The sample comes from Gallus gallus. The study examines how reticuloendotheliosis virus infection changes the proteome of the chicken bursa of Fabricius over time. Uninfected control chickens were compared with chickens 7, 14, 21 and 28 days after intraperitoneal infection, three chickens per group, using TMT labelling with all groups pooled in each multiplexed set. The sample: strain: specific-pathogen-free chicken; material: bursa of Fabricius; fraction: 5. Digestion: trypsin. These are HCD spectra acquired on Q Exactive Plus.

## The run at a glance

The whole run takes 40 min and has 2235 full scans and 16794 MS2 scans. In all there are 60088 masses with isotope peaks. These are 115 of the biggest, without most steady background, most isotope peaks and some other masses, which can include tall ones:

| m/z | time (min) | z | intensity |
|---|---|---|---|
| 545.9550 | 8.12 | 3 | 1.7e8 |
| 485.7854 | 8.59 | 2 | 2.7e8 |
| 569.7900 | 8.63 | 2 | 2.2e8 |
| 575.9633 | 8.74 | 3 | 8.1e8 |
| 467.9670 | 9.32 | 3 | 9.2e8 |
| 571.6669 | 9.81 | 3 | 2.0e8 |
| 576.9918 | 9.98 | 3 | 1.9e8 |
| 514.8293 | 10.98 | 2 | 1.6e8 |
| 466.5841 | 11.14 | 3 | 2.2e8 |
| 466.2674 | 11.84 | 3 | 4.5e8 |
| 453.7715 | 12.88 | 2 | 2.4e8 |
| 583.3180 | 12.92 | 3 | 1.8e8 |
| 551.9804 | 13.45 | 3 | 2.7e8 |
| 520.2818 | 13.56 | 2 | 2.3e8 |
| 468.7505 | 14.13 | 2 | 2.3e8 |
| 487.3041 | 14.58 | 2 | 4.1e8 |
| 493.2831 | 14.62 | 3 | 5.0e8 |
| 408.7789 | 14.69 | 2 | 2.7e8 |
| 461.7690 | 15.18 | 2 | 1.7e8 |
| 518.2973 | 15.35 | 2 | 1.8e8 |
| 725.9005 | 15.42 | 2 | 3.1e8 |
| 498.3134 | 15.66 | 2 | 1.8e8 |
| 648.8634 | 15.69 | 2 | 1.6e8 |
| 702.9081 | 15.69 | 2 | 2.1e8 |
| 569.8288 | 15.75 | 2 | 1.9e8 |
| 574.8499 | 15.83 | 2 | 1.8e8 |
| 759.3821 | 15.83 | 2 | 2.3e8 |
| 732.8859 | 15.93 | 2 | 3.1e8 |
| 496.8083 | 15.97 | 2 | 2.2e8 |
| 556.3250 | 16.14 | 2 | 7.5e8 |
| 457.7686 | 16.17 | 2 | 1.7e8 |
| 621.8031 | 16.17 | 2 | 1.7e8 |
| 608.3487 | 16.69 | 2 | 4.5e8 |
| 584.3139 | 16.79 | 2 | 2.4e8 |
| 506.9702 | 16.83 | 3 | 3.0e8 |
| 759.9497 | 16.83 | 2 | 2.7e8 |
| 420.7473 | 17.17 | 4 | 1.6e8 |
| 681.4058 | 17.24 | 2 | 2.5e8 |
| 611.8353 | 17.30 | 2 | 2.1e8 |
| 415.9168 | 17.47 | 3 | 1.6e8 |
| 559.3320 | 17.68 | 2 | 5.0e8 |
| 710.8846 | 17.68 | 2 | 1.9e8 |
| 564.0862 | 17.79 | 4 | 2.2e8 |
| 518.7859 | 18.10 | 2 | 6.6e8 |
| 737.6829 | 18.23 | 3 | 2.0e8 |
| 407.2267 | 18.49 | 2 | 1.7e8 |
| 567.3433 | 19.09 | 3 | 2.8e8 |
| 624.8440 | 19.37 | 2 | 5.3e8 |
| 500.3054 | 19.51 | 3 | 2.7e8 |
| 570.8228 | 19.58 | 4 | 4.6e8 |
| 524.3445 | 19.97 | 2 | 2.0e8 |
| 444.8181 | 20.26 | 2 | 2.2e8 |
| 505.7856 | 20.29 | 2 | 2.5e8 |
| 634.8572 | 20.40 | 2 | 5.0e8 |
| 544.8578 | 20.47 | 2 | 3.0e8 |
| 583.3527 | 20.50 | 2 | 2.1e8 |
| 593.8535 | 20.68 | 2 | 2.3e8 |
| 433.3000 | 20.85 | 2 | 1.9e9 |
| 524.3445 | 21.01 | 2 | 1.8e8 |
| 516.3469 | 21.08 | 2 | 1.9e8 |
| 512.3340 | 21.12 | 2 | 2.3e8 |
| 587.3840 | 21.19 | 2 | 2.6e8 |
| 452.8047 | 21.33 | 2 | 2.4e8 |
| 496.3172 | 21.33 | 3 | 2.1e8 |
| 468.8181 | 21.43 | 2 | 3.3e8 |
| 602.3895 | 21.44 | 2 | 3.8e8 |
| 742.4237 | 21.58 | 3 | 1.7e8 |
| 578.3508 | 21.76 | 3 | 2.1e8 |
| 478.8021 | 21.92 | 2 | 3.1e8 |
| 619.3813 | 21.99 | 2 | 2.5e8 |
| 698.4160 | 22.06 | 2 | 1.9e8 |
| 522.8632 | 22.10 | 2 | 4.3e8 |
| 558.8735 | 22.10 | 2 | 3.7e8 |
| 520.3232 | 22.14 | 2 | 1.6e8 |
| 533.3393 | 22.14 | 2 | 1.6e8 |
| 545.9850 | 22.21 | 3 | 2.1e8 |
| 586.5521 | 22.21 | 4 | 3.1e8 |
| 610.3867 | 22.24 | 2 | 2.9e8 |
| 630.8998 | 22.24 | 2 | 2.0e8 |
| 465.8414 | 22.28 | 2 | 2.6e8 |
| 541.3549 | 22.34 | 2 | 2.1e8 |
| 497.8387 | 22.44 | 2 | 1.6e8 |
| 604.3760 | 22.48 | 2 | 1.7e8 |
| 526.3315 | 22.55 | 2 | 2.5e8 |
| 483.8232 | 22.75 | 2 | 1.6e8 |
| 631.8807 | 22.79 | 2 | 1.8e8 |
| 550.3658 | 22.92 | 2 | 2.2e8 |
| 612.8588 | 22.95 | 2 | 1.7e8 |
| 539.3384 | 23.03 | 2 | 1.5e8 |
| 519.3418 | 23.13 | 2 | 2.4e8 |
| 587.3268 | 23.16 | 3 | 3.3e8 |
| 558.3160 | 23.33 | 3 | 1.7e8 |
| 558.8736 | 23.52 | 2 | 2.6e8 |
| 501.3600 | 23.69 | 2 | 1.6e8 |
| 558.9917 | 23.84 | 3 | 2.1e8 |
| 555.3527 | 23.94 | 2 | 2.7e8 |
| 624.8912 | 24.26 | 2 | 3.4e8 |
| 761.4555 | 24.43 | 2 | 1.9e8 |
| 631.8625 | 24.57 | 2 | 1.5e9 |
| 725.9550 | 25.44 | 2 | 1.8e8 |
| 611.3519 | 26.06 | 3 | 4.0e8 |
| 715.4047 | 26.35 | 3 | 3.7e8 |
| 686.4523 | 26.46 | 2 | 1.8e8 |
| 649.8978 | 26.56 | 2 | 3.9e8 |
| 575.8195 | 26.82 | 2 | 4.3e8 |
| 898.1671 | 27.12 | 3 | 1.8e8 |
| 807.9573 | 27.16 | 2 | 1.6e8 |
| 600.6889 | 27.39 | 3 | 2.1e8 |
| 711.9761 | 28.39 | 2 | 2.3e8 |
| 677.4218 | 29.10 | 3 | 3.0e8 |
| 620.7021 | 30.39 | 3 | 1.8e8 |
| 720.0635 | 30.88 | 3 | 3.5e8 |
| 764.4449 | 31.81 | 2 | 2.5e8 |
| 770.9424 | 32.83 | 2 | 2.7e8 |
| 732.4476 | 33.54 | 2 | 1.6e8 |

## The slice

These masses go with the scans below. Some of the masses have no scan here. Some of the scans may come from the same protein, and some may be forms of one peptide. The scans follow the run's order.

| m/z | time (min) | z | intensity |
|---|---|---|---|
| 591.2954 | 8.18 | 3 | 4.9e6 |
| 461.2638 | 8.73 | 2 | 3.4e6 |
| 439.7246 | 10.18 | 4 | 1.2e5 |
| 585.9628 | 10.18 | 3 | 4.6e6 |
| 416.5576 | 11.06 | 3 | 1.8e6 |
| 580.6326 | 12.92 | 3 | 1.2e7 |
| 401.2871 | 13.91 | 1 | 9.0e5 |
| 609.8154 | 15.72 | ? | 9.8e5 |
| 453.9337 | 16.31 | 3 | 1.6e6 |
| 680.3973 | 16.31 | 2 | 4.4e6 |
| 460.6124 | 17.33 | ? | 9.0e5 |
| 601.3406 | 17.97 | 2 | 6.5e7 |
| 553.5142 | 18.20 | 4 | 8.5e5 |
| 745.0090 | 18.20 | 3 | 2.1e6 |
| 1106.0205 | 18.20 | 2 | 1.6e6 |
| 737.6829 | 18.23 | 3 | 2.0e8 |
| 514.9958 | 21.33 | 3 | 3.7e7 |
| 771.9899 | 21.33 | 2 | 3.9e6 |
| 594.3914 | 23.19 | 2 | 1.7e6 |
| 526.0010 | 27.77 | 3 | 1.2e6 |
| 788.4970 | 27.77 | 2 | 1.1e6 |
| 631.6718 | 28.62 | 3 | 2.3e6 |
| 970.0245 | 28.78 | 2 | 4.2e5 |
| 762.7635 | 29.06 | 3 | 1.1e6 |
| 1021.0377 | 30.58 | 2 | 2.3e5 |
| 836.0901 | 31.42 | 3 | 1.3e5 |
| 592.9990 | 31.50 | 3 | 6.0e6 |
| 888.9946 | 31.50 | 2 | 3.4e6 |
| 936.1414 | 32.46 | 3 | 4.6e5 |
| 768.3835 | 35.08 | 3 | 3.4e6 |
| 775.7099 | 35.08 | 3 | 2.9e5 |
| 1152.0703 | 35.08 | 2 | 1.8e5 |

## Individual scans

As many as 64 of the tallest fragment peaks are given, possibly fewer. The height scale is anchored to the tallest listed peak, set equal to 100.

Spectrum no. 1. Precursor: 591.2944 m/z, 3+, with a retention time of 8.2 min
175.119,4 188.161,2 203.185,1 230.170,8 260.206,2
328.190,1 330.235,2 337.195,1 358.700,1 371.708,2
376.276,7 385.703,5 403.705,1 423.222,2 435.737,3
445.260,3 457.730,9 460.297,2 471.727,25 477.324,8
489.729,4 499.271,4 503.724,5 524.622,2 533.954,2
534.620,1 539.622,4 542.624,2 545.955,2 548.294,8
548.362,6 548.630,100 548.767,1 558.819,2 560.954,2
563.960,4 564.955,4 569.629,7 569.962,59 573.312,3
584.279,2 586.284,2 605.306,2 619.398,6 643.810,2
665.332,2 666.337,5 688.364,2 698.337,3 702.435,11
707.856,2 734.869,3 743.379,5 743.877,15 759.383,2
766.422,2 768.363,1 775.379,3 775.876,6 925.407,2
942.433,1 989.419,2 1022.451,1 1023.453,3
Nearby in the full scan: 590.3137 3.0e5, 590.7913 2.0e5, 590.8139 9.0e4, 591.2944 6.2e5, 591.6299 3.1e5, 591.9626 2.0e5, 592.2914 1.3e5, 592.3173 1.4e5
Ions assigned: 376.276 y1 | 477.324 y2 | 548.362 y3 | 619.398 y4 | 766.422 y5 | 605.306 y9^2+ | 698.337 y11^2+ | 503.724 b7^2+ | 460.297 y2-NH3 | 702.435 y5-CH4SO | 573.312 y9-CH4SO^2+ | 666.337 y11-CH4SO^2+ | 499.271 b3-CH4SO | 989.419 b7-NH3 | 569.962 parent-CH4SO^3+ | 230.170 intact tag
Matches:
#1 [TMT6plex]-M[Oxidation]ADRDGDM[Oxidation]AATK[TMT6plex] (fairly high, 90%)
Protein: Reticulocalbin-3 (LOC107050717, A0A8V0XAM1)

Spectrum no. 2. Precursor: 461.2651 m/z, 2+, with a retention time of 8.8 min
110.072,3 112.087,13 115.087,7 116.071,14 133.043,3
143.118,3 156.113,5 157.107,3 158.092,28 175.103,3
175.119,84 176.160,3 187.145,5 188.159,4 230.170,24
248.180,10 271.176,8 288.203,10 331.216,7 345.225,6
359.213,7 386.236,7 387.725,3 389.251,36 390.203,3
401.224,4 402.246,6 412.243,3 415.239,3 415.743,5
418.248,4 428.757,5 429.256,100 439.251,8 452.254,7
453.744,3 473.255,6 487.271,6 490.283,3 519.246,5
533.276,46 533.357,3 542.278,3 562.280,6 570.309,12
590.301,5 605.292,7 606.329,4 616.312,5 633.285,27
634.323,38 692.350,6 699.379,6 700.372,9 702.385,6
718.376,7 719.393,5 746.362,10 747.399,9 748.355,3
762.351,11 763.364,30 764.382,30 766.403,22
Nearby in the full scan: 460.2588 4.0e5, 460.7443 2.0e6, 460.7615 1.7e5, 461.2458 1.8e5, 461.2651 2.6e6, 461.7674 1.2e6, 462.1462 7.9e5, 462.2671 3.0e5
Ions assigned: no ion series assigned
Matches: unknown

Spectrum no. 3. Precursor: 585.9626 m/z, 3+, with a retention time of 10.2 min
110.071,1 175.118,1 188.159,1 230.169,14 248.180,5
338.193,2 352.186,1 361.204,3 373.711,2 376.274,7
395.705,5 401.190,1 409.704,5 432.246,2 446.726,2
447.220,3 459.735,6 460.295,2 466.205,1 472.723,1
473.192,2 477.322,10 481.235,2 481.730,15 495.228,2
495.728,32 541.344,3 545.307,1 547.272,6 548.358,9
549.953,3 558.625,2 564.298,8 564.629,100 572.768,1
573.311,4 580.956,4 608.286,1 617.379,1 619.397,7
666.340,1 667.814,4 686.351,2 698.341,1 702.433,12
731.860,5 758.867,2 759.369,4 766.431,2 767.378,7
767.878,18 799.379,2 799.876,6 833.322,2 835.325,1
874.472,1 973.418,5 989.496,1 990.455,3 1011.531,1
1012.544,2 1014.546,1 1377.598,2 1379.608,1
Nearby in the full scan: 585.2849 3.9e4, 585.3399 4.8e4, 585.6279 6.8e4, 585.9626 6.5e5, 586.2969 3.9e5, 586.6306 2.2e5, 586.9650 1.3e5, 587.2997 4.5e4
Against scan 1, this peptide measures about 16.00 Da lighter. Shared peaks include scan 1's y1, y2, y3, y4, y5 and y11^2+. Shifted by that mass, divided by the ion's charge: that scan's b7^2+ to 495.728.
Ions assigned: 376.274 y1 | 477.322 y2 | 548.358 y3 | 619.397 y4 | 766.431 y5 | 698.341 y11^2+ | 432.246 b2 | 547.272 b3 | 352.186 b4^2+ | 409.704 b5^2+ | 990.455 b7 | 495.728 b7^2+ | 460.295 y2-NH3 | 702.433 y5-CH4SO | 666.340 y11-CH4SO^2+ | 686.351 b4-NH3 | 401.190 b5-NH3^2+ | 973.418 b7-NH3 | 564.629 parent-CH4SO^3+ | 230.169 intact tag
Matches:
#1 [TMT6plex]-MADRDGDM[Oxidation]AATK[TMT6plex] (high, 99%)
Protein: Reticulocalbin-3 (LOC107050717, A0A8V0XAM1)

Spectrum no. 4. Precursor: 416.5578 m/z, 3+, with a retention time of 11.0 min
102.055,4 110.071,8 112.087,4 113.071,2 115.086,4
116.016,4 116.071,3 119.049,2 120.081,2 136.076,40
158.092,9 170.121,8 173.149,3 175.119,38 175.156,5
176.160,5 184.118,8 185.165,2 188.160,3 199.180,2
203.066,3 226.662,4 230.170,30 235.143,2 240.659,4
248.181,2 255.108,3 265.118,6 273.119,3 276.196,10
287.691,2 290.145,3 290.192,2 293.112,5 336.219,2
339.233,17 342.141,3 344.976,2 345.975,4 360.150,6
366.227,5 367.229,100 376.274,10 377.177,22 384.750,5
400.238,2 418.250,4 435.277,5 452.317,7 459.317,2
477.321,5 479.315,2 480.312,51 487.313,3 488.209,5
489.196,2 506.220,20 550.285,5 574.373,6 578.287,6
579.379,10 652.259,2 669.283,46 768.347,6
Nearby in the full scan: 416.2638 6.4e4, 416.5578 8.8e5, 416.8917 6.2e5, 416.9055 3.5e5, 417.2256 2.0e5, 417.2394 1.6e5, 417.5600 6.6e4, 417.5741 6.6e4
Ions assigned: 175.119 y1 | 290.145 y2 | 377.177 y3 | 506.220 y4 | 669.283 y5 | 768.347 y6 | 367.229 b1 | 184.118 b1^2+ | 480.312 b2 | 240.659 b2^2+ | 579.379 b3 | 290.192 b3^2+ | 158.092 y1-NH3 | 273.119 y2-NH3 | 360.150 y3-NH3 | 488.209 y4-H2O | 489.196 y4-NH3 | 652.259 y5-NH3 | 339.233 a1 | 452.317 a2 | 203.066 int SD | 265.118 int YE-CO | 293.112 int YE | 102.055 immonium E | 110.071 immonium H | 112.087 immonium R-NH3 | 136.076 immonium Y | 230.170 intact tag
Matches:
#1 [TMT6plex]-HLVYESDR (high, 99%)
Protein: Reticulocalbin-3 (LOC107050717, A0A8V0XAM1)

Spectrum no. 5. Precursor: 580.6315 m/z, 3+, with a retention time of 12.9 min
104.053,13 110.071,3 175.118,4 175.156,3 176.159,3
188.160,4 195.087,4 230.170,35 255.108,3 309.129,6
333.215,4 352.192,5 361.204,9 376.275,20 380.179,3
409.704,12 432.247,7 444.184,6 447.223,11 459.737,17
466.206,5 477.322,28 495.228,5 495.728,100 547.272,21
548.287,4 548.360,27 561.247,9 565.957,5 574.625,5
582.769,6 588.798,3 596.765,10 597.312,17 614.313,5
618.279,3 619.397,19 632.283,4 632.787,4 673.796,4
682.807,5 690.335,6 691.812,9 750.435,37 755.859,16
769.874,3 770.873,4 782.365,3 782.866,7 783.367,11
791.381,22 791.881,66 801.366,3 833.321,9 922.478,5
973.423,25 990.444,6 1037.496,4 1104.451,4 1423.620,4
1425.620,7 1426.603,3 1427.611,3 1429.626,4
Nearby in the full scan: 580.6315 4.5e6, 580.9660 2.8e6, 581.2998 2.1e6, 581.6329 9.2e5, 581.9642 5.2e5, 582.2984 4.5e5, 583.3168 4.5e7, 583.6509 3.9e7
Against scan 3, the neutral mass is about 15.99 Da lighter. The peaks in common include scan 3's b4^2+, b5^2+, b7, b7^2+, y1, y2, y3 and y4. Moved by the same mass, divided by the ion's charge: that scan's y5 to 750.435, y11^2+ to 690.335.
Ions assigned: 376.275 y1 | 477.322 y2 | 548.360 y3 | 619.397 y4 | 750.435 y5 | 922.478 y7 | 1037.496 y8 | 597.312 y9^2+ | 690.335 y11^2+ | 361.204 b1 | 432.247 b2 | 547.272 b3 | 352.192 b4^2+ | 409.704 b5^2+ | 990.444 b7 | 495.728 b7^2+ | 561.247 b8^2+ | 596.765 b9^2+ | 632.283 b10^2+ | 682.807 b11^2+ | 588.798 y9-NH3^2+ | 801.366 b5-NH3 | 973.423 b7-NH3 | 1104.451 b8-NH3 | 673.796 b11-H2O^2+ | 333.215 a1 | 574.625 parent-H2O^3+ | 444.184 int DRDG | 104.053 immonium M | 230.170 intact tag | 632.787 b10^2+ M+1
Matches:
#1 [TMT6plex]-MADRDGDMAATK[TMT6plex] (high, 99%)
Protein: Reticulocalbin-3 (LOC107050717, A0A8V0XAM1)

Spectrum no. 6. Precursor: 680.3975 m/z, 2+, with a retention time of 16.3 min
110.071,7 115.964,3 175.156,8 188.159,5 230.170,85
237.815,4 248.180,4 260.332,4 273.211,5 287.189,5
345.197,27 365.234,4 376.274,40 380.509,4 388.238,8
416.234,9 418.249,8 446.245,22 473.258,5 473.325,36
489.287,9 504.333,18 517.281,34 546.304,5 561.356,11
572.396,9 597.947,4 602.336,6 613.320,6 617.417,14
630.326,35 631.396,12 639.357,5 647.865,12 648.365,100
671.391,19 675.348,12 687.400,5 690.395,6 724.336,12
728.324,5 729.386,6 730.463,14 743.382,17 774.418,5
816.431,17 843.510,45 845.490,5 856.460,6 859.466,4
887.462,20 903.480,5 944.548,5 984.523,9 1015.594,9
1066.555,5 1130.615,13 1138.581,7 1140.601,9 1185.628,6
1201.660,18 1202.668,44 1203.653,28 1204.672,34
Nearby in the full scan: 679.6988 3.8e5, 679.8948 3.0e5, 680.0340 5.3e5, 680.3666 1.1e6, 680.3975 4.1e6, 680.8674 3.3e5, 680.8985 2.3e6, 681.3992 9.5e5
Ions assigned: 376.274 y1 | 504.333 y2 | 617.417 y3 | 843.510 y5 | 1015.594 y7 | 345.197 b1 | 446.245 b2 | 517.281 b3 | 743.382 b5 | 856.460 b6 | 984.523 b7 | 418.249 a2 | 489.287 a3 | 671.391 parent-H2O^2+ | 230.170 intact tag
Matches:
#1 [TMT6plex]-DTAPELQK[TMT6plex] (high, 99%)
Protein: Tight junction associated protein 1 (TJAP1, A0A8V0Y550)

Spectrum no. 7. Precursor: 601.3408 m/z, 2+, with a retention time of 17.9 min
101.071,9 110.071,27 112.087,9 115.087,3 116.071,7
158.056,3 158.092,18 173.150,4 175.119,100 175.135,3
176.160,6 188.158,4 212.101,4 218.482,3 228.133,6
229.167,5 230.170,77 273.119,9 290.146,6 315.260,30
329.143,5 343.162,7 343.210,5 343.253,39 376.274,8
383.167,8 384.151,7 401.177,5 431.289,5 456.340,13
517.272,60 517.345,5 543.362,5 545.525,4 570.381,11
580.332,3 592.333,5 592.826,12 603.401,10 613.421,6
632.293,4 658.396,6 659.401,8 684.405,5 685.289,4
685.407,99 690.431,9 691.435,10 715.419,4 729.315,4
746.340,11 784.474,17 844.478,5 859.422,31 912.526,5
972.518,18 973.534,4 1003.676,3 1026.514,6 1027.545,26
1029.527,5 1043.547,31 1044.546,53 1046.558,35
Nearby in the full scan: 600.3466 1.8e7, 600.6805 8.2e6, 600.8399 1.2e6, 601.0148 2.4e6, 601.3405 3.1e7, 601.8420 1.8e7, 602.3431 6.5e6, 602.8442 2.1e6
Ions assigned: 175.119 y1 | 290.146 y2 | 517.272 y4 | 632.293 y5 | 746.340 y6 | 859.422 y7 | 343.253 b1 | 456.340 b2 | 570.381 b3 | 685.407 b4 | 784.474 b5 | 912.526 b6 | 1027.545 b7 | 158.092 y1-NH3 | 273.119 y2-NH3 | 401.177 y3-NH3 | 729.315 y6-NH3 | 315.260 a1 | 592.333 parent-H2O^2+ | 592.826 parent-NH3^2+ | 228.133 int LN | 329.143 int NDV | 343.162 int LND | 101.071 immonium Q | 112.087 immonium R-NH3 | 230.170 intact tag
Matches:
#1 [TMT6plex]-ILNDVQDR (high, 99%)
Protein: Spliceosome RNA helicase DDX39B (DDX39B, Q5ZHZ0)
Another precursor seems to contribute: [TMT6plex]-LSIDGQQHSGGLK[TMT6plex], 3+, precursor 600.01. Ions: 376.274 y1 | 603.401 y4 | 658.396 b4 | 690.431 y5 | 715.419 b5

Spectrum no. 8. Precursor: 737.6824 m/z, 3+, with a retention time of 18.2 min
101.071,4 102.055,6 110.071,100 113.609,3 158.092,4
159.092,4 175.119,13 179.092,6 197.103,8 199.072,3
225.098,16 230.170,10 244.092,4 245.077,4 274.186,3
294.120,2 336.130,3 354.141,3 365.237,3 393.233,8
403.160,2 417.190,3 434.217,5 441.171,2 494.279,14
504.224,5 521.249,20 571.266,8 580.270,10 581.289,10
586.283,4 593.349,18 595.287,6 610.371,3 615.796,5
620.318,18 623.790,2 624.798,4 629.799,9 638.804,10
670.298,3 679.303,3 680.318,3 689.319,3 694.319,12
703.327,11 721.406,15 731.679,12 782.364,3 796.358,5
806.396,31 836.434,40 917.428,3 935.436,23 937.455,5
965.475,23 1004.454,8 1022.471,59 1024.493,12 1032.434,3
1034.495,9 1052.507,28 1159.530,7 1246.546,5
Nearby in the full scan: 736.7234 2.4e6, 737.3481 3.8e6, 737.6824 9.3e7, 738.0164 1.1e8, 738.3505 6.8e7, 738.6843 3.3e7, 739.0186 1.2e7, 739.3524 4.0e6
Ions assigned: 175.119 y1 | 274.186 y2 | 434.217 y3 | 521.249 y4 | 620.318 y5 | 806.396 y6 | 935.436 y7 | 1022.471 y8 | 1159.530 y9 | 580.270 y9^2+ | 623.790 y10^2+ | 393.233 b1 | 494.279 b2 | 593.349 b3 | 721.406 b4 | 836.434 b5 | 965.475 b6 | 1052.507 b7 | 595.287 b8^2+ | 638.804 b9^2+ | 703.327 b10^2+ | 796.358 b11^2+ | 158.092 y1-NH3 | 417.190 y3-NH3 | 504.224 y4-NH3 | 917.428 y7-H2O | 1004.454 y8-H2O | 571.266 y9-H2O^2+ | 679.303 y11-H2O^2+ | 1034.495 b7-H2O | 586.283 b8-H2O^2+ | 629.799 b9-H2O^2+ | 694.319 b10-H2O^2+ | 365.237 a1 | 731.679 parent-H2O^3+ | 197.103 int SH-CO | 225.098 int SH | 244.092 int QD | 245.077 int DE | 336.130 int ESH-H2O | 354.141 int ESH | 403.160 int SEW | 441.171 int ESHS | 101.071 immonium Q | 102.055 immonium E | 110.071 immonium H | 159.092 immonium W | 230.170 intact tag
Matches:
#1 [TMT6plex]-YTVQDESHSEWVSC[Carbamidomethyl]VR (high, 99%)
Protein: Small ribosomal subunit protein RACK1 (RACK1, P63247)

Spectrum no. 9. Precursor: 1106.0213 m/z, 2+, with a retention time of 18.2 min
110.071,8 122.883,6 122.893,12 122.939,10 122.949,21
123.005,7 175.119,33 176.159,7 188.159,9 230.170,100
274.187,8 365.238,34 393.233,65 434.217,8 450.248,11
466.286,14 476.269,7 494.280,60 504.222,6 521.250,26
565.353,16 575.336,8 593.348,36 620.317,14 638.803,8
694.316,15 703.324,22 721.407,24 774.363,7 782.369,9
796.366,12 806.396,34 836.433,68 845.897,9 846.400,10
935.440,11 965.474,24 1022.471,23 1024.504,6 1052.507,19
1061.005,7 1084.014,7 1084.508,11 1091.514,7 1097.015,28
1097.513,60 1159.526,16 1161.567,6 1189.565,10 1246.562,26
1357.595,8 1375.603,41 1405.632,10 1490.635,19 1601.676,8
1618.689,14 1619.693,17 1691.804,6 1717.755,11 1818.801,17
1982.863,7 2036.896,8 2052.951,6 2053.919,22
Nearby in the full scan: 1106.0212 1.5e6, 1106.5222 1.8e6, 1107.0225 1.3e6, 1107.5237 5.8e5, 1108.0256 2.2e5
Same neutral mass as scan 8, at another charge and at about the same time. Recurring here: scan 8's y2, y3, y4, y5, y6, y7, y8 and y9.
Ions assigned: 175.119 y1 | 274.187 y2 | 434.217 y3 | 521.250 y4 | 620.317 y5 | 806.396 y6 | 935.440 y7 | 1022.471 y8 | 1159.526 y9 | 1246.562 y10 | 1375.603 y11 | 1490.635 y12 | 1618.689 y13 | 1717.755 y14 | 1818.801 y15 | 393.233 b1 | 494.280 b2 | 593.348 b3 | 721.407 b4 | 836.433 b5 | 965.474 b6 | 1052.507 b7 | 1189.565 b8 | 638.803 b9^2+ | 1405.632 b10 | 703.324 b10^2+ | 796.366 b11^2+ | 845.897 b12^2+ | 504.222 y4-NH3 | 1357.595 y11-H2O | 476.269 b2-H2O | 575.336 b3-H2O | 694.316 b10-H2O^2+ | 365.238 a1 | 466.286 a2 | 565.353 a3 | 1161.567 a8 | 1097.015 parent-H2O^2+ | 1097.513 parent-NH3^2+ | 110.071 immonium H | 230.170 intact tag | 846.400 b12^2+ M+1 | 1619.693 y13 M+1
Matches:
#1 [TMT6plex]-YTVQDESHSEWVSC[Carbamidomethyl]VR (high, 99%)
Protein: Small ribosomal subunit protein RACK1 (RACK1, P63247)

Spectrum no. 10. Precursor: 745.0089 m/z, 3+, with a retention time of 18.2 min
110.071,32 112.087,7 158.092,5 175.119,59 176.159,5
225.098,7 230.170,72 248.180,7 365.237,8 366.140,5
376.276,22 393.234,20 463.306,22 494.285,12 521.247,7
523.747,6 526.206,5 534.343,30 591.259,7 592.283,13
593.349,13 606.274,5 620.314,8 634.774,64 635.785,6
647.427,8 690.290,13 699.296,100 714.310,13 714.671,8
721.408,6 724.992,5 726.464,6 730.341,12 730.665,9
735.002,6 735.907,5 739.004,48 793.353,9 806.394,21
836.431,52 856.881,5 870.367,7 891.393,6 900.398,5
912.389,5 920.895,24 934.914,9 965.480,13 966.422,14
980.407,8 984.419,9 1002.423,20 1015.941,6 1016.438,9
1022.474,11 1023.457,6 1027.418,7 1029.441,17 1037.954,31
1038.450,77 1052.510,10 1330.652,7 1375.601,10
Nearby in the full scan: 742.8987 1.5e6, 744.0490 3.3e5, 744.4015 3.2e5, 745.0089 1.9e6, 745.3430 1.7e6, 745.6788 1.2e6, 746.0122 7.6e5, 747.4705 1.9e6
Ions assigned: no ion series assigned
Matches: no peptide assigned

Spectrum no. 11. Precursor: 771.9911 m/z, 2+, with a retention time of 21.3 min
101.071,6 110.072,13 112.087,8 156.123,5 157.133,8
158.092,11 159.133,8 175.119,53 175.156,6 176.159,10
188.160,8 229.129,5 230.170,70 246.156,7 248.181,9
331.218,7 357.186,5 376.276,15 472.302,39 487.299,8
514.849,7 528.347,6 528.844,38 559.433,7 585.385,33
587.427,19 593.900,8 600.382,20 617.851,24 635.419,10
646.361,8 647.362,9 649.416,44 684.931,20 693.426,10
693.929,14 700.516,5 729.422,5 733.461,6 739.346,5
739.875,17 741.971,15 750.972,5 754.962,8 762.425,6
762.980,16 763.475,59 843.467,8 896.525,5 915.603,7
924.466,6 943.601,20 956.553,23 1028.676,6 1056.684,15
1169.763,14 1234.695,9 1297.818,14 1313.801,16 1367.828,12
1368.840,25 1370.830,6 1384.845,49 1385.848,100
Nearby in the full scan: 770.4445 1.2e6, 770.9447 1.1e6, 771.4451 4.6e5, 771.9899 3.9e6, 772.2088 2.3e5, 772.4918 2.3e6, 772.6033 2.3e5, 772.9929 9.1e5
Ions assigned: 175.119 y1 | 246.156 y2 | 487.299 y4 | 600.382 y5 | 729.422 y6 | 843.467 y7 | 956.553 y8 | 587.427 b1 | 700.516 b2 | 943.601 b4 | 472.302 b4^2+ | 1056.684 b5 | 528.844 b5^2+ | 1169.763 b6 | 585.385 b6^2+ | 1297.818 b7 | 649.416 b7^2+ | 684.931 b8^2+ | 158.092 y1-NH3 | 229.129 y2-NH3 | 357.186 y3-NH3 | 559.433 a1 | 915.603 a4 | 762.980 parent-H2O^2+ | 763.475 parent-NH3^2+ | 101.071 immonium Q | 112.087 immonium R-NH3 | 230.170 intact tag
Matches:
#1 [TMT6plex]-K[TMT6plex]LNEILQAR (high, 99%)
Protein: Eukaryotic translation initiation factor 3 subunit C N-terminal domain-containing protein (A0A8V0X7S3)

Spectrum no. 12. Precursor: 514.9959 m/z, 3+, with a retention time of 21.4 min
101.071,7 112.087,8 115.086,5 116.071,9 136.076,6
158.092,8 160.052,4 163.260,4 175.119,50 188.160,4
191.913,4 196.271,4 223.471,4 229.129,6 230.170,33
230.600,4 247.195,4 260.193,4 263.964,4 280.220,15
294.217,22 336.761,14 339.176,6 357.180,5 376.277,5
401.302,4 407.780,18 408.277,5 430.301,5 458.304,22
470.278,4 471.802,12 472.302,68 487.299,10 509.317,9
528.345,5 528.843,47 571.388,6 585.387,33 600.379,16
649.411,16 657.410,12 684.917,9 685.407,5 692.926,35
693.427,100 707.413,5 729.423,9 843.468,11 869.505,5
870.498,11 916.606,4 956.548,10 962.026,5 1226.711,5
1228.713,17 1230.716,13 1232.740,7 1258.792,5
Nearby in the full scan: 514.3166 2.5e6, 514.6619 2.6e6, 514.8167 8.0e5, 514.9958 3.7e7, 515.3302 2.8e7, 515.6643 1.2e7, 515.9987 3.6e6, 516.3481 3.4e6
The same neutral mass as scan 11, in a different charge state and at about the same time. The peaks in common include that scan's b6^2+, b7^2+, y1, y4, y5, y6, y7 and y8.
Ions assigned: 175.119 y1 | 487.299 y4 | 600.379 y5 | 729.423 y6 | 843.468 y7 | 956.548 y8 | 294.217 b1^2+ | 407.780 b3^2+ | 472.302 b4^2+ | 528.843 b5^2+ | 585.387 b6^2+ | 649.411 b7^2+ | 158.092 y1-NH3 | 229.129 y2-NH3 | 509.317 parent-NH3^3+ | 101.071 immonium Q | 112.087 immonium R-NH3 | 230.170 intact tag
Matches:
#1 [TMT6plex]-K[TMT6plex]LNEILQAR (high, 99%)
Protein: Eukaryotic translation initiation factor 3 subunit C N-terminal domain-containing protein (A0A8V0X7S3)

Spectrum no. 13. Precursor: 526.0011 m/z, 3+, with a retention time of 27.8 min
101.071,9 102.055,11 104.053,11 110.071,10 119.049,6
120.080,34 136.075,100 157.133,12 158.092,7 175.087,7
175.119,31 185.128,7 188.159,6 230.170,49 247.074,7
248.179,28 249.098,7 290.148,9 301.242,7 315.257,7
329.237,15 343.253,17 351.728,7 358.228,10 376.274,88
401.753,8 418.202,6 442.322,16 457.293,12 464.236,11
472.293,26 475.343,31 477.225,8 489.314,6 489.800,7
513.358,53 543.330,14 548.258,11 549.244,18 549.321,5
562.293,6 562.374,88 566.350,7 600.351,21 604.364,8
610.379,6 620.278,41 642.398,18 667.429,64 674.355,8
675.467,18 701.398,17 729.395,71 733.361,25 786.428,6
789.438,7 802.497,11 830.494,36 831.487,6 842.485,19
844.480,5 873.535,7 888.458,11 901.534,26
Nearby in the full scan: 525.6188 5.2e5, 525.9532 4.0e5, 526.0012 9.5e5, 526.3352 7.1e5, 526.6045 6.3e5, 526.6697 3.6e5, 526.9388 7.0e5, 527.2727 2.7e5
Ions assigned: 376.274 y1 | 475.343 y2 | 562.374 y3 | 329.237 b1 | 442.322 b2 | 513.358 b3 | 667.429 b5 | 830.494 b6 | 901.534 b7 | 301.242 a1 | 802.497 a6 | 873.535 a7 | 157.133 int IA-CO | 185.128 int IA | 136.075 immonium Y | 230.170 intact tag
Matches:
#1 [TMT6plex]-VIAPGYAISVK[TMT6plex] (high, 99%)
Protein: ATP binding cassette subfamily C member 3 (ABCC3, F1NM51)
Another precursor seems to contribute: [TMT6plex]-LEQELLAMQDR, 3+, precursor 525.62. Ions: 175.119 y1 | 290.148 y2 | 418.202 y3 | 472.293 b2 | 549.244 y4 | 600.351 b3 | 620.278 y5 | 729.395 b4 | 733.361 y6 | 842.485 b5

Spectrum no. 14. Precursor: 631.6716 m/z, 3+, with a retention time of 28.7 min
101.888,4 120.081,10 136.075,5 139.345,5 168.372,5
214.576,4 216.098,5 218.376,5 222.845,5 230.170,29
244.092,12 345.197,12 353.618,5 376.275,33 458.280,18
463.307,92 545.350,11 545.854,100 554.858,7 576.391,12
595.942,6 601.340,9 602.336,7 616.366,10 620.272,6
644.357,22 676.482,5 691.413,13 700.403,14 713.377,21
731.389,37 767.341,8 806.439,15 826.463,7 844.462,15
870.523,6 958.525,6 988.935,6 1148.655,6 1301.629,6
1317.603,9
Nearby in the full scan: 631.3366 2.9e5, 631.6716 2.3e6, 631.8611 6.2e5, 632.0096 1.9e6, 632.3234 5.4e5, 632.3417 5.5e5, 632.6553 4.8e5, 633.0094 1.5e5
Ions assigned: 376.275 y1 | 463.307 y2 | 576.391 y3 | 691.413 y4 | 806.439 y5 | 345.197 b1 | 458.280 b2 | 644.357 b3 | 731.389 b4 | 844.462 b5 | 958.525 b6 | 1317.603 b9 | 713.377 b4-H2O | 826.463 b5-H2O | 616.366 a3 | 216.098 int NE-CO | 244.092 int NE | 230.170 intact tag
Matches:
#1 [TMT6plex]-DLWSLNEDDISK[TMT6plex] (high, 99%)
Protein: ATP binding cassette subfamily C member 3 (ABCC3, F1NM51)

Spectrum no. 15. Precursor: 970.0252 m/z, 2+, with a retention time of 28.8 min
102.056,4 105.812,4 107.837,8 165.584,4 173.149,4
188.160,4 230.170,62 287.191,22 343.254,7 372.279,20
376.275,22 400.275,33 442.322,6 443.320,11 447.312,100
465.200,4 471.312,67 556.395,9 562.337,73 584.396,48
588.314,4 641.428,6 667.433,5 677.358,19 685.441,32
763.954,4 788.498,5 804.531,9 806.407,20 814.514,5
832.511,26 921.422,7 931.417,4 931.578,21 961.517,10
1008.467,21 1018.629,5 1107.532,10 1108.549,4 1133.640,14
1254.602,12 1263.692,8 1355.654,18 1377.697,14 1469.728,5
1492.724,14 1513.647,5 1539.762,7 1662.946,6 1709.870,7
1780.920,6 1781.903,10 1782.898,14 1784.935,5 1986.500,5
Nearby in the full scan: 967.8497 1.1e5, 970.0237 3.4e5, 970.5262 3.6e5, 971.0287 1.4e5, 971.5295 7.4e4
Ions assigned: 376.275 y1 | 447.312 y2 | 562.337 y3 | 677.358 y4 | 806.407 y5 | 1008.467 y7 | 1107.532 y8 | 1254.602 y9 | 1355.654 y10 | 1539.762 y12 | 287.191 b1 | 400.275 b2 | 471.312 b3 | 584.396 b4 | 685.441 b5 | 832.511 b6 | 931.578 b7 | 1133.640 b9 | 1377.697 b11 | 1492.724 b12 | 667.433 b5-H2O | 372.279 a2 | 443.320 a3 | 961.517 parent-NH3^2+ | 102.056 immonium E | 230.170 intact tag
Matches:
#1 [TMT6plex]-GLAITFVSDEN[Deamidated]DAK[TMT6plex] (high, 99%)
Protein: Spliceosome RNA helicase DDX39B (DDX39B, Q5ZHZ0)

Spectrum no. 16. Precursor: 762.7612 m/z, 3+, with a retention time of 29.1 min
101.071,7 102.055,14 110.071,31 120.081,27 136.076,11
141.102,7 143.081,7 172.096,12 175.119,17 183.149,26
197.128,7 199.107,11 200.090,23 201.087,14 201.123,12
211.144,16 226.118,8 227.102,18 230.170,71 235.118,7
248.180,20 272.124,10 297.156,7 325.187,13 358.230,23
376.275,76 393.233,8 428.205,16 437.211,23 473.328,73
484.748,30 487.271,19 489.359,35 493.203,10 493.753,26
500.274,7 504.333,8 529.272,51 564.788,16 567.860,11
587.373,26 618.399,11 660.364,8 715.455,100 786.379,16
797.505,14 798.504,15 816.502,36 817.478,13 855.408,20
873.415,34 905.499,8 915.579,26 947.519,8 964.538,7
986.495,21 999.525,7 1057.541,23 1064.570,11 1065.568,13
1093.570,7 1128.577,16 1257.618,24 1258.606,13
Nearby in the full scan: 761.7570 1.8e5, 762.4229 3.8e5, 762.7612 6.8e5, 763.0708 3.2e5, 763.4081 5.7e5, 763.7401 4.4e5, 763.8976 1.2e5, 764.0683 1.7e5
Ions assigned: 376.275 y1 | 489.359 y2 | 618.399 y3 | 715.455 y4 | 816.502 y5 | 915.579 y6 | 964.538 y16^2+ | 358.230 b1 | 487.271 b2 | 786.379 b5 | 873.415 b6 | 986.495 b7 | 1057.541 b8 | 1128.577 b9 | 1257.618 b10 | 798.504 y5-H2O | 855.408 b6-H2O | 272.124 int AAE | 101.071 immonium Q | 102.055 immonium E | 230.170 intact tag
Matches:
#1 [TMT6plex]-QEPSDSLAAEIVTPEIK[TMT6plex] picked at isotope +1 (high, 99%)
Protein: Protein Hook homolog 3 (HOOK3, A0A8V0Y7B7)

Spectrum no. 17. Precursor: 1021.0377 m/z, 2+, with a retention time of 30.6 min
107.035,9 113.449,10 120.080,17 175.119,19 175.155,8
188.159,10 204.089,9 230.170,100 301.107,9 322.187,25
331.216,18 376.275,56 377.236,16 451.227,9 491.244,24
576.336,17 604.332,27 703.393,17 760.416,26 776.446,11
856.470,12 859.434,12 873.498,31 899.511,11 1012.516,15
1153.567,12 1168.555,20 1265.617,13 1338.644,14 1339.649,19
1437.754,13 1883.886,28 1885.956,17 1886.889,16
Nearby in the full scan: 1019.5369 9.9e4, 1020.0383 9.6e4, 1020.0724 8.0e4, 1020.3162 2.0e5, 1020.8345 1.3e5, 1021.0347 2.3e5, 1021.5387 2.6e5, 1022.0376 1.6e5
Ions assigned: 175.119 y1 | 322.187 y2 | 451.227 y3 | 1168.555 y9 | 1338.644 y11 | 1437.754 y12 | 331.216 b1 | 491.244 b2 | 604.332 b3 | 703.393 b4 | 760.416 b5 | 873.498 b6 | 576.336 a3 | 1012.516 parent-NH3^2+ | 120.080 immonium F | 230.170 intact tag | 1339.649 y11 M+1
Matches:
#1 [TMT6plex]-TC[Carbamidomethyl]LVGLPSYQLEEFR (high, 99%)
Protein: Beta-transducin repeat containing E3 ubiquitin protein ligase (BTRC, A0A8V0Z687)

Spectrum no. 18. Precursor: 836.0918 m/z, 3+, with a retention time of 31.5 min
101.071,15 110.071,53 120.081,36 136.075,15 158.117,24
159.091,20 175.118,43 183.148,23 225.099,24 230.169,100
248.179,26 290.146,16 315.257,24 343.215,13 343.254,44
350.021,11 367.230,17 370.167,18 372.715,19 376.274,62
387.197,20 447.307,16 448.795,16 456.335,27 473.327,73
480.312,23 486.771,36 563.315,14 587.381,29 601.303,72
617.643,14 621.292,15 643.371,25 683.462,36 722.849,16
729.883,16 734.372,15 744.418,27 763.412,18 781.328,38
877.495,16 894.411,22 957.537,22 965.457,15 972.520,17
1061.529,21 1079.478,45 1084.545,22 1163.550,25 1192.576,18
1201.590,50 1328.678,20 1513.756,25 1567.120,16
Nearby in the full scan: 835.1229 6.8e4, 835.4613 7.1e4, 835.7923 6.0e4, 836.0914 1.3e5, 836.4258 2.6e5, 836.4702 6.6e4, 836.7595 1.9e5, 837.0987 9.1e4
Ions assigned: 175.118 y1 | 290.146 y2 | 387.197 y3 | 621.292 y5 | 781.328 y6 | 894.411 y7 | 965.457 y8 | 1079.478 y9 | 1192.576 y10 | 367.230 b1 | 480.312 b2 | 643.371 b3 | 744.418 b4 | 372.715 b4^2+ | 972.520 b6 | 486.771 b6^2+ | 1201.590 b9 | 601.303 b9^2+ | 370.167 y3-NH3 | 1061.529 y19-H2O^2+ | 110.071 immonium H | 120.081 immonium F | 136.075 immonium Y | 230.169 intact tag
Matches:
#1 [TMT6plex]-HLYTLDGGDIINALC[Carbamidomethyl]FSPN[Deamidated]R (high, 98%)
Protein: Small ribosomal subunit protein RACK1 (RACK1, P63247)

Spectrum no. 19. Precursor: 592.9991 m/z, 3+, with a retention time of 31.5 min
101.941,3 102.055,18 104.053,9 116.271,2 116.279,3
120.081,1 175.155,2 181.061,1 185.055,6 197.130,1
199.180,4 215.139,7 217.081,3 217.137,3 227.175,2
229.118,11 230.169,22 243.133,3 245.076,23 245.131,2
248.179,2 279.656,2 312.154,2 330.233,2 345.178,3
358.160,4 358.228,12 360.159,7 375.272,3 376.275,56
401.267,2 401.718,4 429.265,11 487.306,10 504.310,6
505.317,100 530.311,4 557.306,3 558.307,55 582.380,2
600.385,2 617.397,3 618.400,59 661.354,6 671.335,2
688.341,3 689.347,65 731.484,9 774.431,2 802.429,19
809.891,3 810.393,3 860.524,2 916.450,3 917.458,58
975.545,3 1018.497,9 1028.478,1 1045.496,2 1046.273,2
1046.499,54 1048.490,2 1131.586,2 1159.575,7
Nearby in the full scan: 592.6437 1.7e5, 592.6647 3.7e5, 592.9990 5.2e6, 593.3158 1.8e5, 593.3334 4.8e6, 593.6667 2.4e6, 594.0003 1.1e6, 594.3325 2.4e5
Ions assigned: 376.275 y1 | 505.317 y2 | 618.400 y3 | 731.484 y4 | 860.524 y5 | 975.545 y6 | 358.228 b1 | 429.265 b2 | 558.307 b3 | 689.347 b4 | 802.429 b5 | 917.458 b6 | 1046.499 b7 | 1159.575 b8 | 487.306 y2-H2O | 600.385 y3-H2O | 671.335 b4-H2O | 330.233 a1 | 401.267 a2 | 530.311 a3 | 661.354 a4 | 774.431 a5 | 1131.586 a8 | 199.180 int LL-CO | 215.139 int EL-CO | 217.081 int DE-CO | 217.137 int ML-CO | 227.175 int LL | 229.118 int LD | 243.133 int EL | 245.076 int DE | 245.131 int ML | 358.160 int LDE | 360.159 int MLD | 102.055 immonium E | 104.053 immonium M | 230.169 intact tag
Matches:
#1 [TMT6plex]-QAEMLDELLEK[TMT6plex] (high, 99%)
Protein: Adenylate kinase 2, mitochondrial (AK2, A0A8V0Z310)

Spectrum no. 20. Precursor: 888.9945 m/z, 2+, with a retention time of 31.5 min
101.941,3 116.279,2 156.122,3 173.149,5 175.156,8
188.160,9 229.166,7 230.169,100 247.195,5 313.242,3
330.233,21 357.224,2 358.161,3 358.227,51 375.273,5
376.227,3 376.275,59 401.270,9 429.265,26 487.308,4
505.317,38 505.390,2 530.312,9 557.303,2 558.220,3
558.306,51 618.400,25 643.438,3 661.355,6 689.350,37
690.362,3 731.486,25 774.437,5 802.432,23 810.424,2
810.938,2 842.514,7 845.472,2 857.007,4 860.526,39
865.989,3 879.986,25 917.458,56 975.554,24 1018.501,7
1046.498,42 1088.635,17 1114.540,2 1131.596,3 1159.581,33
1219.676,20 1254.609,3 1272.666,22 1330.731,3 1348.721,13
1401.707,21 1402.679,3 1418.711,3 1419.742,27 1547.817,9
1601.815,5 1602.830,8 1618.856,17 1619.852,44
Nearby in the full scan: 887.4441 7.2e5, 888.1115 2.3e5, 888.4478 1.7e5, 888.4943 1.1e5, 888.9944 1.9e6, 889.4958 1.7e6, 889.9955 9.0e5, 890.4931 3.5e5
Same neutral mass as scan 19, at another charge and at about the same time. Recurring here: scan 19's b7, b8, y1, y2, y3, y4, y5 and y6.
Ions assigned: 376.275 y1 | 505.317 y2 | 618.400 y3 | 731.486 y4 | 860.526 y5 | 975.554 y6 | 1088.635 y7 | 1219.676 y8 | 1348.721 y9 | 358.227 b1 | 429.265 b2 | 558.306 b3 | 689.350 b4 | 802.432 b5 | 917.458 b6 | 1046.498 b7 | 1159.581 b8 | 1272.666 b9 | 1401.707 b10 | 487.308 y2-H2O | 842.514 y5-H2O | 330.233 a1 | 401.270 a2 | 530.312 a3 | 661.355 a4 | 774.437 a5 | 1018.501 a7 | 879.986 parent-H2O^2+ | 358.161 int LDE | 230.169 intact tag
Matches:
#1 [TMT6plex]-QAEMLDELLEK[TMT6plex] (high, 99%)
Protein: Adenylate kinase 2, mitochondrial (AK2, A0A8V0Z310)

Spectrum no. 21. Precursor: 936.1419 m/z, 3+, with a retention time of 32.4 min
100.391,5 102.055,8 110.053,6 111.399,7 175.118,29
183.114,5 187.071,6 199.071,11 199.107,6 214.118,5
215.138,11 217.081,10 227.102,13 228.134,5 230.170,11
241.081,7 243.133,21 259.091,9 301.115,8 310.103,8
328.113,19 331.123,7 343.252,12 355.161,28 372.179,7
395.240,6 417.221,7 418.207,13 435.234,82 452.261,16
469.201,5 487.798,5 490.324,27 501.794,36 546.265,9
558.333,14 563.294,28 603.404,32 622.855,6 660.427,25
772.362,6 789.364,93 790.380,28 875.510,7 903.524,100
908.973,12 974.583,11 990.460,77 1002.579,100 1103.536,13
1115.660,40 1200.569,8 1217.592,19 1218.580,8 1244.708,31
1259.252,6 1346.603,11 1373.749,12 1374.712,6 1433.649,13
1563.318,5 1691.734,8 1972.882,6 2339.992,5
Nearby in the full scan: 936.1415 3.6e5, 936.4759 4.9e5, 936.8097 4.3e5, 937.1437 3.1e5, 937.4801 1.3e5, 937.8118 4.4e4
Ions assigned: 175.118 y1 | 435.234 y3 | 563.294 y4 | 990.460 y8 | 1103.536 y9 | 1217.592 y10 | 1433.649 y12 | 1691.734 y14 | 343.252 b1 | 490.324 b2 | 603.404 b3 | 660.427 b4 | 903.524 b6 | 1002.579 b7 | 1115.660 b8 | 1244.708 b9 | 1373.749 b10 | 417.221 y3-H2O | 418.207 y3-NH3 | 546.265 y4-NH3 | 772.362 y6-NH3 | 1200.569 y10-NH3 | 875.510 a6 | 974.583 a7 | 187.071 int GE | 199.071 int ES-H2O | 199.107 int PE-CO | 214.118 int NV | 215.138 int LE-CO | 217.081 int ES | 227.102 int PE | 228.134 int NL | 241.081 int EE-H2O | 243.133 int LE | 259.091 int EE | 301.115 int GEN | 331.123 int SEN | 355.161 int PEQ | 469.201 int NPEQ | 102.055 immonium E | 230.170 intact tag
Matches:
#1 [TMT6plex]-IFIGENVLEESENLSNPEQPYR (high, 99%)
Protein: Eukaryotic translation initiation factor 3 subunit C N-terminal domain-containing protein (A0A8V0X7S3)

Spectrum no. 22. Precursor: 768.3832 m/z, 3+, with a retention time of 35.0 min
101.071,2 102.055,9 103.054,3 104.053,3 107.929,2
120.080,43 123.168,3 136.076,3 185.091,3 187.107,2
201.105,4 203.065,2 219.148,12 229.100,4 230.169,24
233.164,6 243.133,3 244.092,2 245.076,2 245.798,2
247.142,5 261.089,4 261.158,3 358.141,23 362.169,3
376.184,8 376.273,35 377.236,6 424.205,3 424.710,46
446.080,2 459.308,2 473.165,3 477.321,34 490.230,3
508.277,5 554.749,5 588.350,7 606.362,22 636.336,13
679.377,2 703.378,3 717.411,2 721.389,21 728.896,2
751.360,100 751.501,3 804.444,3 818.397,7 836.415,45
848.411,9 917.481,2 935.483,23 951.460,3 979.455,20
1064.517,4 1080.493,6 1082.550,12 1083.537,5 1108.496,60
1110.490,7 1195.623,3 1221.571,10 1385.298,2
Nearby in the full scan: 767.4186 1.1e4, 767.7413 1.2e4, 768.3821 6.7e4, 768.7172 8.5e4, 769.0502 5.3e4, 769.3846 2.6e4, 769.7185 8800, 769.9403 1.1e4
Ions assigned: 376.273 y1 | 477.321 y2 | 606.362 y3 | 721.389 y4 | 836.415 y5 | 935.483 y6 | 1082.550 y7 | 1195.623 y8 | 377.236 b1 | 508.277 b2 | 636.336 b3 | 751.360 b4 | 848.411 b5 | 979.455 b6 | 1108.496 b7 | 1221.571 b8 | 459.308 y2-H2O | 588.350 y3-H2O | 703.378 y4-H2O | 818.397 y5-H2O | 917.481 y6-H2O | 951.460 a6 | 1080.493 a7 | 201.105 int PM-CO | 219.148 int FV-CO | 229.100 int PM | 233.164 int IF-CO | 243.133 int EI | 244.092 int QD | 245.076 int DE | 247.142 int FV | 261.089 int ME | 261.158 int IF | 358.141 int PME | 362.169 int FVD | 473.165 int DPME | 101.071 immonium Q | 102.055 immonium E | 104.053 immonium M | 120.080 immonium F | 230.169 intact tag
Matches:
#1 [TMT6plex]-FMQDPMEIFVDDETK[TMT6plex] (high, 99%)
Protein: Spliceosome RNA helicase DDX39B (DDX39B, Q5ZHZ0)

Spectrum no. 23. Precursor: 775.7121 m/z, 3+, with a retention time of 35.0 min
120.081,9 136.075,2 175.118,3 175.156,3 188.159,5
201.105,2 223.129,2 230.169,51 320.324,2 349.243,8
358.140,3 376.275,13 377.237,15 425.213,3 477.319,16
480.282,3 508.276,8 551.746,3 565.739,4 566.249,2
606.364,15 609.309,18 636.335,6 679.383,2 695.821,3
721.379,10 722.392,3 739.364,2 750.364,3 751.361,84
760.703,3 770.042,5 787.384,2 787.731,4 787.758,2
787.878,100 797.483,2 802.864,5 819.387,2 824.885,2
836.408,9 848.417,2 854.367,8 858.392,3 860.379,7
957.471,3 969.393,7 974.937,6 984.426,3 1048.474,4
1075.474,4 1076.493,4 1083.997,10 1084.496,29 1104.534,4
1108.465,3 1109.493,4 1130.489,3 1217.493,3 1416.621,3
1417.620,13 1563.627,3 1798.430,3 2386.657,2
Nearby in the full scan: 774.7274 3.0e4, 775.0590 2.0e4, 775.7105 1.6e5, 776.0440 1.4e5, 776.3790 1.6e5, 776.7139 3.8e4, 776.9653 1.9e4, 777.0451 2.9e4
Relative to scan 22, the neutral mass is about 21.99 Da heavier. Recurring here: that scan's b2, b3, b4, b5, y1, y2, y3 and y4. Shifted by that mass: scan 22's y5 to 858.392, y6 to 957.471, y7 to 1104.534.
Ions assigned: 376.275 y1 | 477.319 y2 | 606.364 y3 | 721.379 y4 | 858.392 y5 | 957.471 y6 | 1104.534 y7 | 609.309 y8^2+ | 739.364 y10^2+ | 787.878 y11^2+ | 974.937 y14^2+ | 377.237 b1 | 508.276 b2 | 636.335 b3 | 751.361 b4 | 848.417 b5 | 349.243 a1 | 480.282 a2 | 770.042 parent-NH3^3+ | 358.140 int PME | 120.081 immonium F | 230.169 intact tag
Matches:
#1 [TMT6plex]-FMQDPMEIFVDDETK[TMT6plex] and a sodium ion in place of a proton (+21.982 Da), position not fixed by the fragments (fairly high, 90%)
Protein: Spliceosome RNA helicase DDX39B (DDX39B, Q5ZHZ0)

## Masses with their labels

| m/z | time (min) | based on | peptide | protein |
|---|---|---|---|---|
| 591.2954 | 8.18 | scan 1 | [TMT6plex]-M[Oxidation]ADRDGDM[Oxidation]AATK[TMT6plex] | Reticulocalbin-3 (A0A8V0XAM1) |
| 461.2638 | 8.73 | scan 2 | not assigned | - |
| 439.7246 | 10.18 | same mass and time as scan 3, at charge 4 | [TMT6plex]-MADRDGDM[Oxidation]AATK[TMT6plex] | Reticulocalbin-3 (A0A8V0XAM1) |
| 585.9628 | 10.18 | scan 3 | [TMT6plex]-MADRDGDM[Oxidation]AATK[TMT6plex] | Reticulocalbin-3 (A0A8V0XAM1) |
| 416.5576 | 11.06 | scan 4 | [TMT6plex]-HLVYESDR | Reticulocalbin-3 (A0A8V0XAM1) |
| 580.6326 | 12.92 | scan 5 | [TMT6plex]-MADRDGDMAATK[TMT6plex] | Reticulocalbin-3 (A0A8V0XAM1) |
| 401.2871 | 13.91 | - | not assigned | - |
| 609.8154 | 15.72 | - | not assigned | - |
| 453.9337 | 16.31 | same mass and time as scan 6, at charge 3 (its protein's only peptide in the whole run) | [TMT6plex]-DTAPELQK[TMT6plex] | TJAP1 (rests on one peptide) |
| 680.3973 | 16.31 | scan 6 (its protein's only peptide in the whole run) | [TMT6plex]-DTAPELQK[TMT6plex] | TJAP1 (rests on one peptide) |
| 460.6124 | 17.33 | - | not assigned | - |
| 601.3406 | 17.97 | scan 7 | [TMT6plex]-ILNDVQDR | DDX39B |
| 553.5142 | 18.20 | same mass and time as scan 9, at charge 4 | [TMT6plex]-YTVQDESHSEWVSC[Carbamidomethyl]VR | RACK1 |
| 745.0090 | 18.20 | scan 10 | not assigned | - |
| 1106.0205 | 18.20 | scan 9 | [TMT6plex]-YTVQDESHSEWVSC[Carbamidomethyl]VR | RACK1 |
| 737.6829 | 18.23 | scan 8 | [TMT6plex]-YTVQDESHSEWVSC[Carbamidomethyl]VR | RACK1 |
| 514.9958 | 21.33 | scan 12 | [TMT6plex]-K[TMT6plex]LNEILQAR | Eukaryotic translation initiation factor 3 subunit C N-terminal domain-containing protein (A0A8V0X7S3) |
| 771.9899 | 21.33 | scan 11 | [TMT6plex]-K[TMT6plex]LNEILQAR | Eukaryotic translation initiation factor 3 subunit C N-terminal domain-containing protein (A0A8V0X7S3) |
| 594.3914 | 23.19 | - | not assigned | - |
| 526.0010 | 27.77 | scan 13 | [TMT6plex]-VIAPGYAISVK[TMT6plex] | ABCC3 |
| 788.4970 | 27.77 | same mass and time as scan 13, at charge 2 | [TMT6plex]-VIAPGYAISVK[TMT6plex] | ABCC3 |
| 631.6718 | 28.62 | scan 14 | [TMT6plex]-DLWSLNEDDISK[TMT6plex] | ABCC3 |
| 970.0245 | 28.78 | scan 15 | [TMT6plex]-GLAITFVSDEN[Deamidated]DAK[TMT6plex] | DDX39B |
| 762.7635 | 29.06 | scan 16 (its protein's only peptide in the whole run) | [TMT6plex]-QEPSDSLAAEIVTPEIK[TMT6plex] picked at isotope +1 | HOOK3 (rests on one peptide) |
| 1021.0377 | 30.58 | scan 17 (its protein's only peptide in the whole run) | [TMT6plex]-TC[Carbamidomethyl]LVGLPSYQLEEFR | BTRC (rests on one peptide) |
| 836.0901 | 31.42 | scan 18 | [TMT6plex]-HLYTLDGGDIINALC[Carbamidomethyl]FSPN[Deamidated]R | RACK1 |
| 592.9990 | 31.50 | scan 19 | [TMT6plex]-QAEMLDELLEK[TMT6plex] | AK2 |
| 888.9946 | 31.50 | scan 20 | [TMT6plex]-QAEMLDELLEK[TMT6plex] | AK2 |
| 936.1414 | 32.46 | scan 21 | [TMT6plex]-IFIGENVLEESENLSNPEQPYR | Eukaryotic translation initiation factor 3 subunit C N-terminal domain-containing protein (A0A8V0X7S3) |
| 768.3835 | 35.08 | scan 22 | [TMT6plex]-FMQDPMEIFVDDETK[TMT6plex] | DDX39B |
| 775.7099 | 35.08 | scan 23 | [TMT6plex]-FMQDPMEIFVDDETK[TMT6plex] + a sodium ion in place of a proton (+21.982 Da) (site open) | DDX39B |
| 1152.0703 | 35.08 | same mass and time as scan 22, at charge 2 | [TMT6plex]-FMQDPMEIFVDDETK[TMT6plex] | DDX39B |

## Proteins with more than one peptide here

- Scans 1, 3, 4 and 5: 2 peptides of Reticulocalbin-3 (LOC107050717, A0A8V0XAM1). These scans cover residues 207-218 and 317-324 of its 338 residues.
- Scans 7, 15, 22 and 23: 3 peptides of Spliceosome RNA helicase DDX39B (DDX39B, Q5ZHZ0). These scans cover residues 242-256 and 385-406 of its 428 residues.
- Scans 8, 9 and 18: 2 peptides of Small ribosomal subunit protein RACK1 (RACK1, P63247). These scans cover residues 140-155 and 226-245 of its 317 residues.
- Scans 11, 12 and 21: 2 peptides of Eukaryotic translation initiation factor 3 subunit C N-terminal domain-containing protein (A0A8V0X7S3). These scans cover residues 192-200 and 270-291 of its 681 residues.
- Scans 13 and 14: 2 peptides of ATP binding cassette subfamily C member 3 (ABCC3, F1NM51). These scans cover residues 234-245 and 624-634 of its 1529 residues.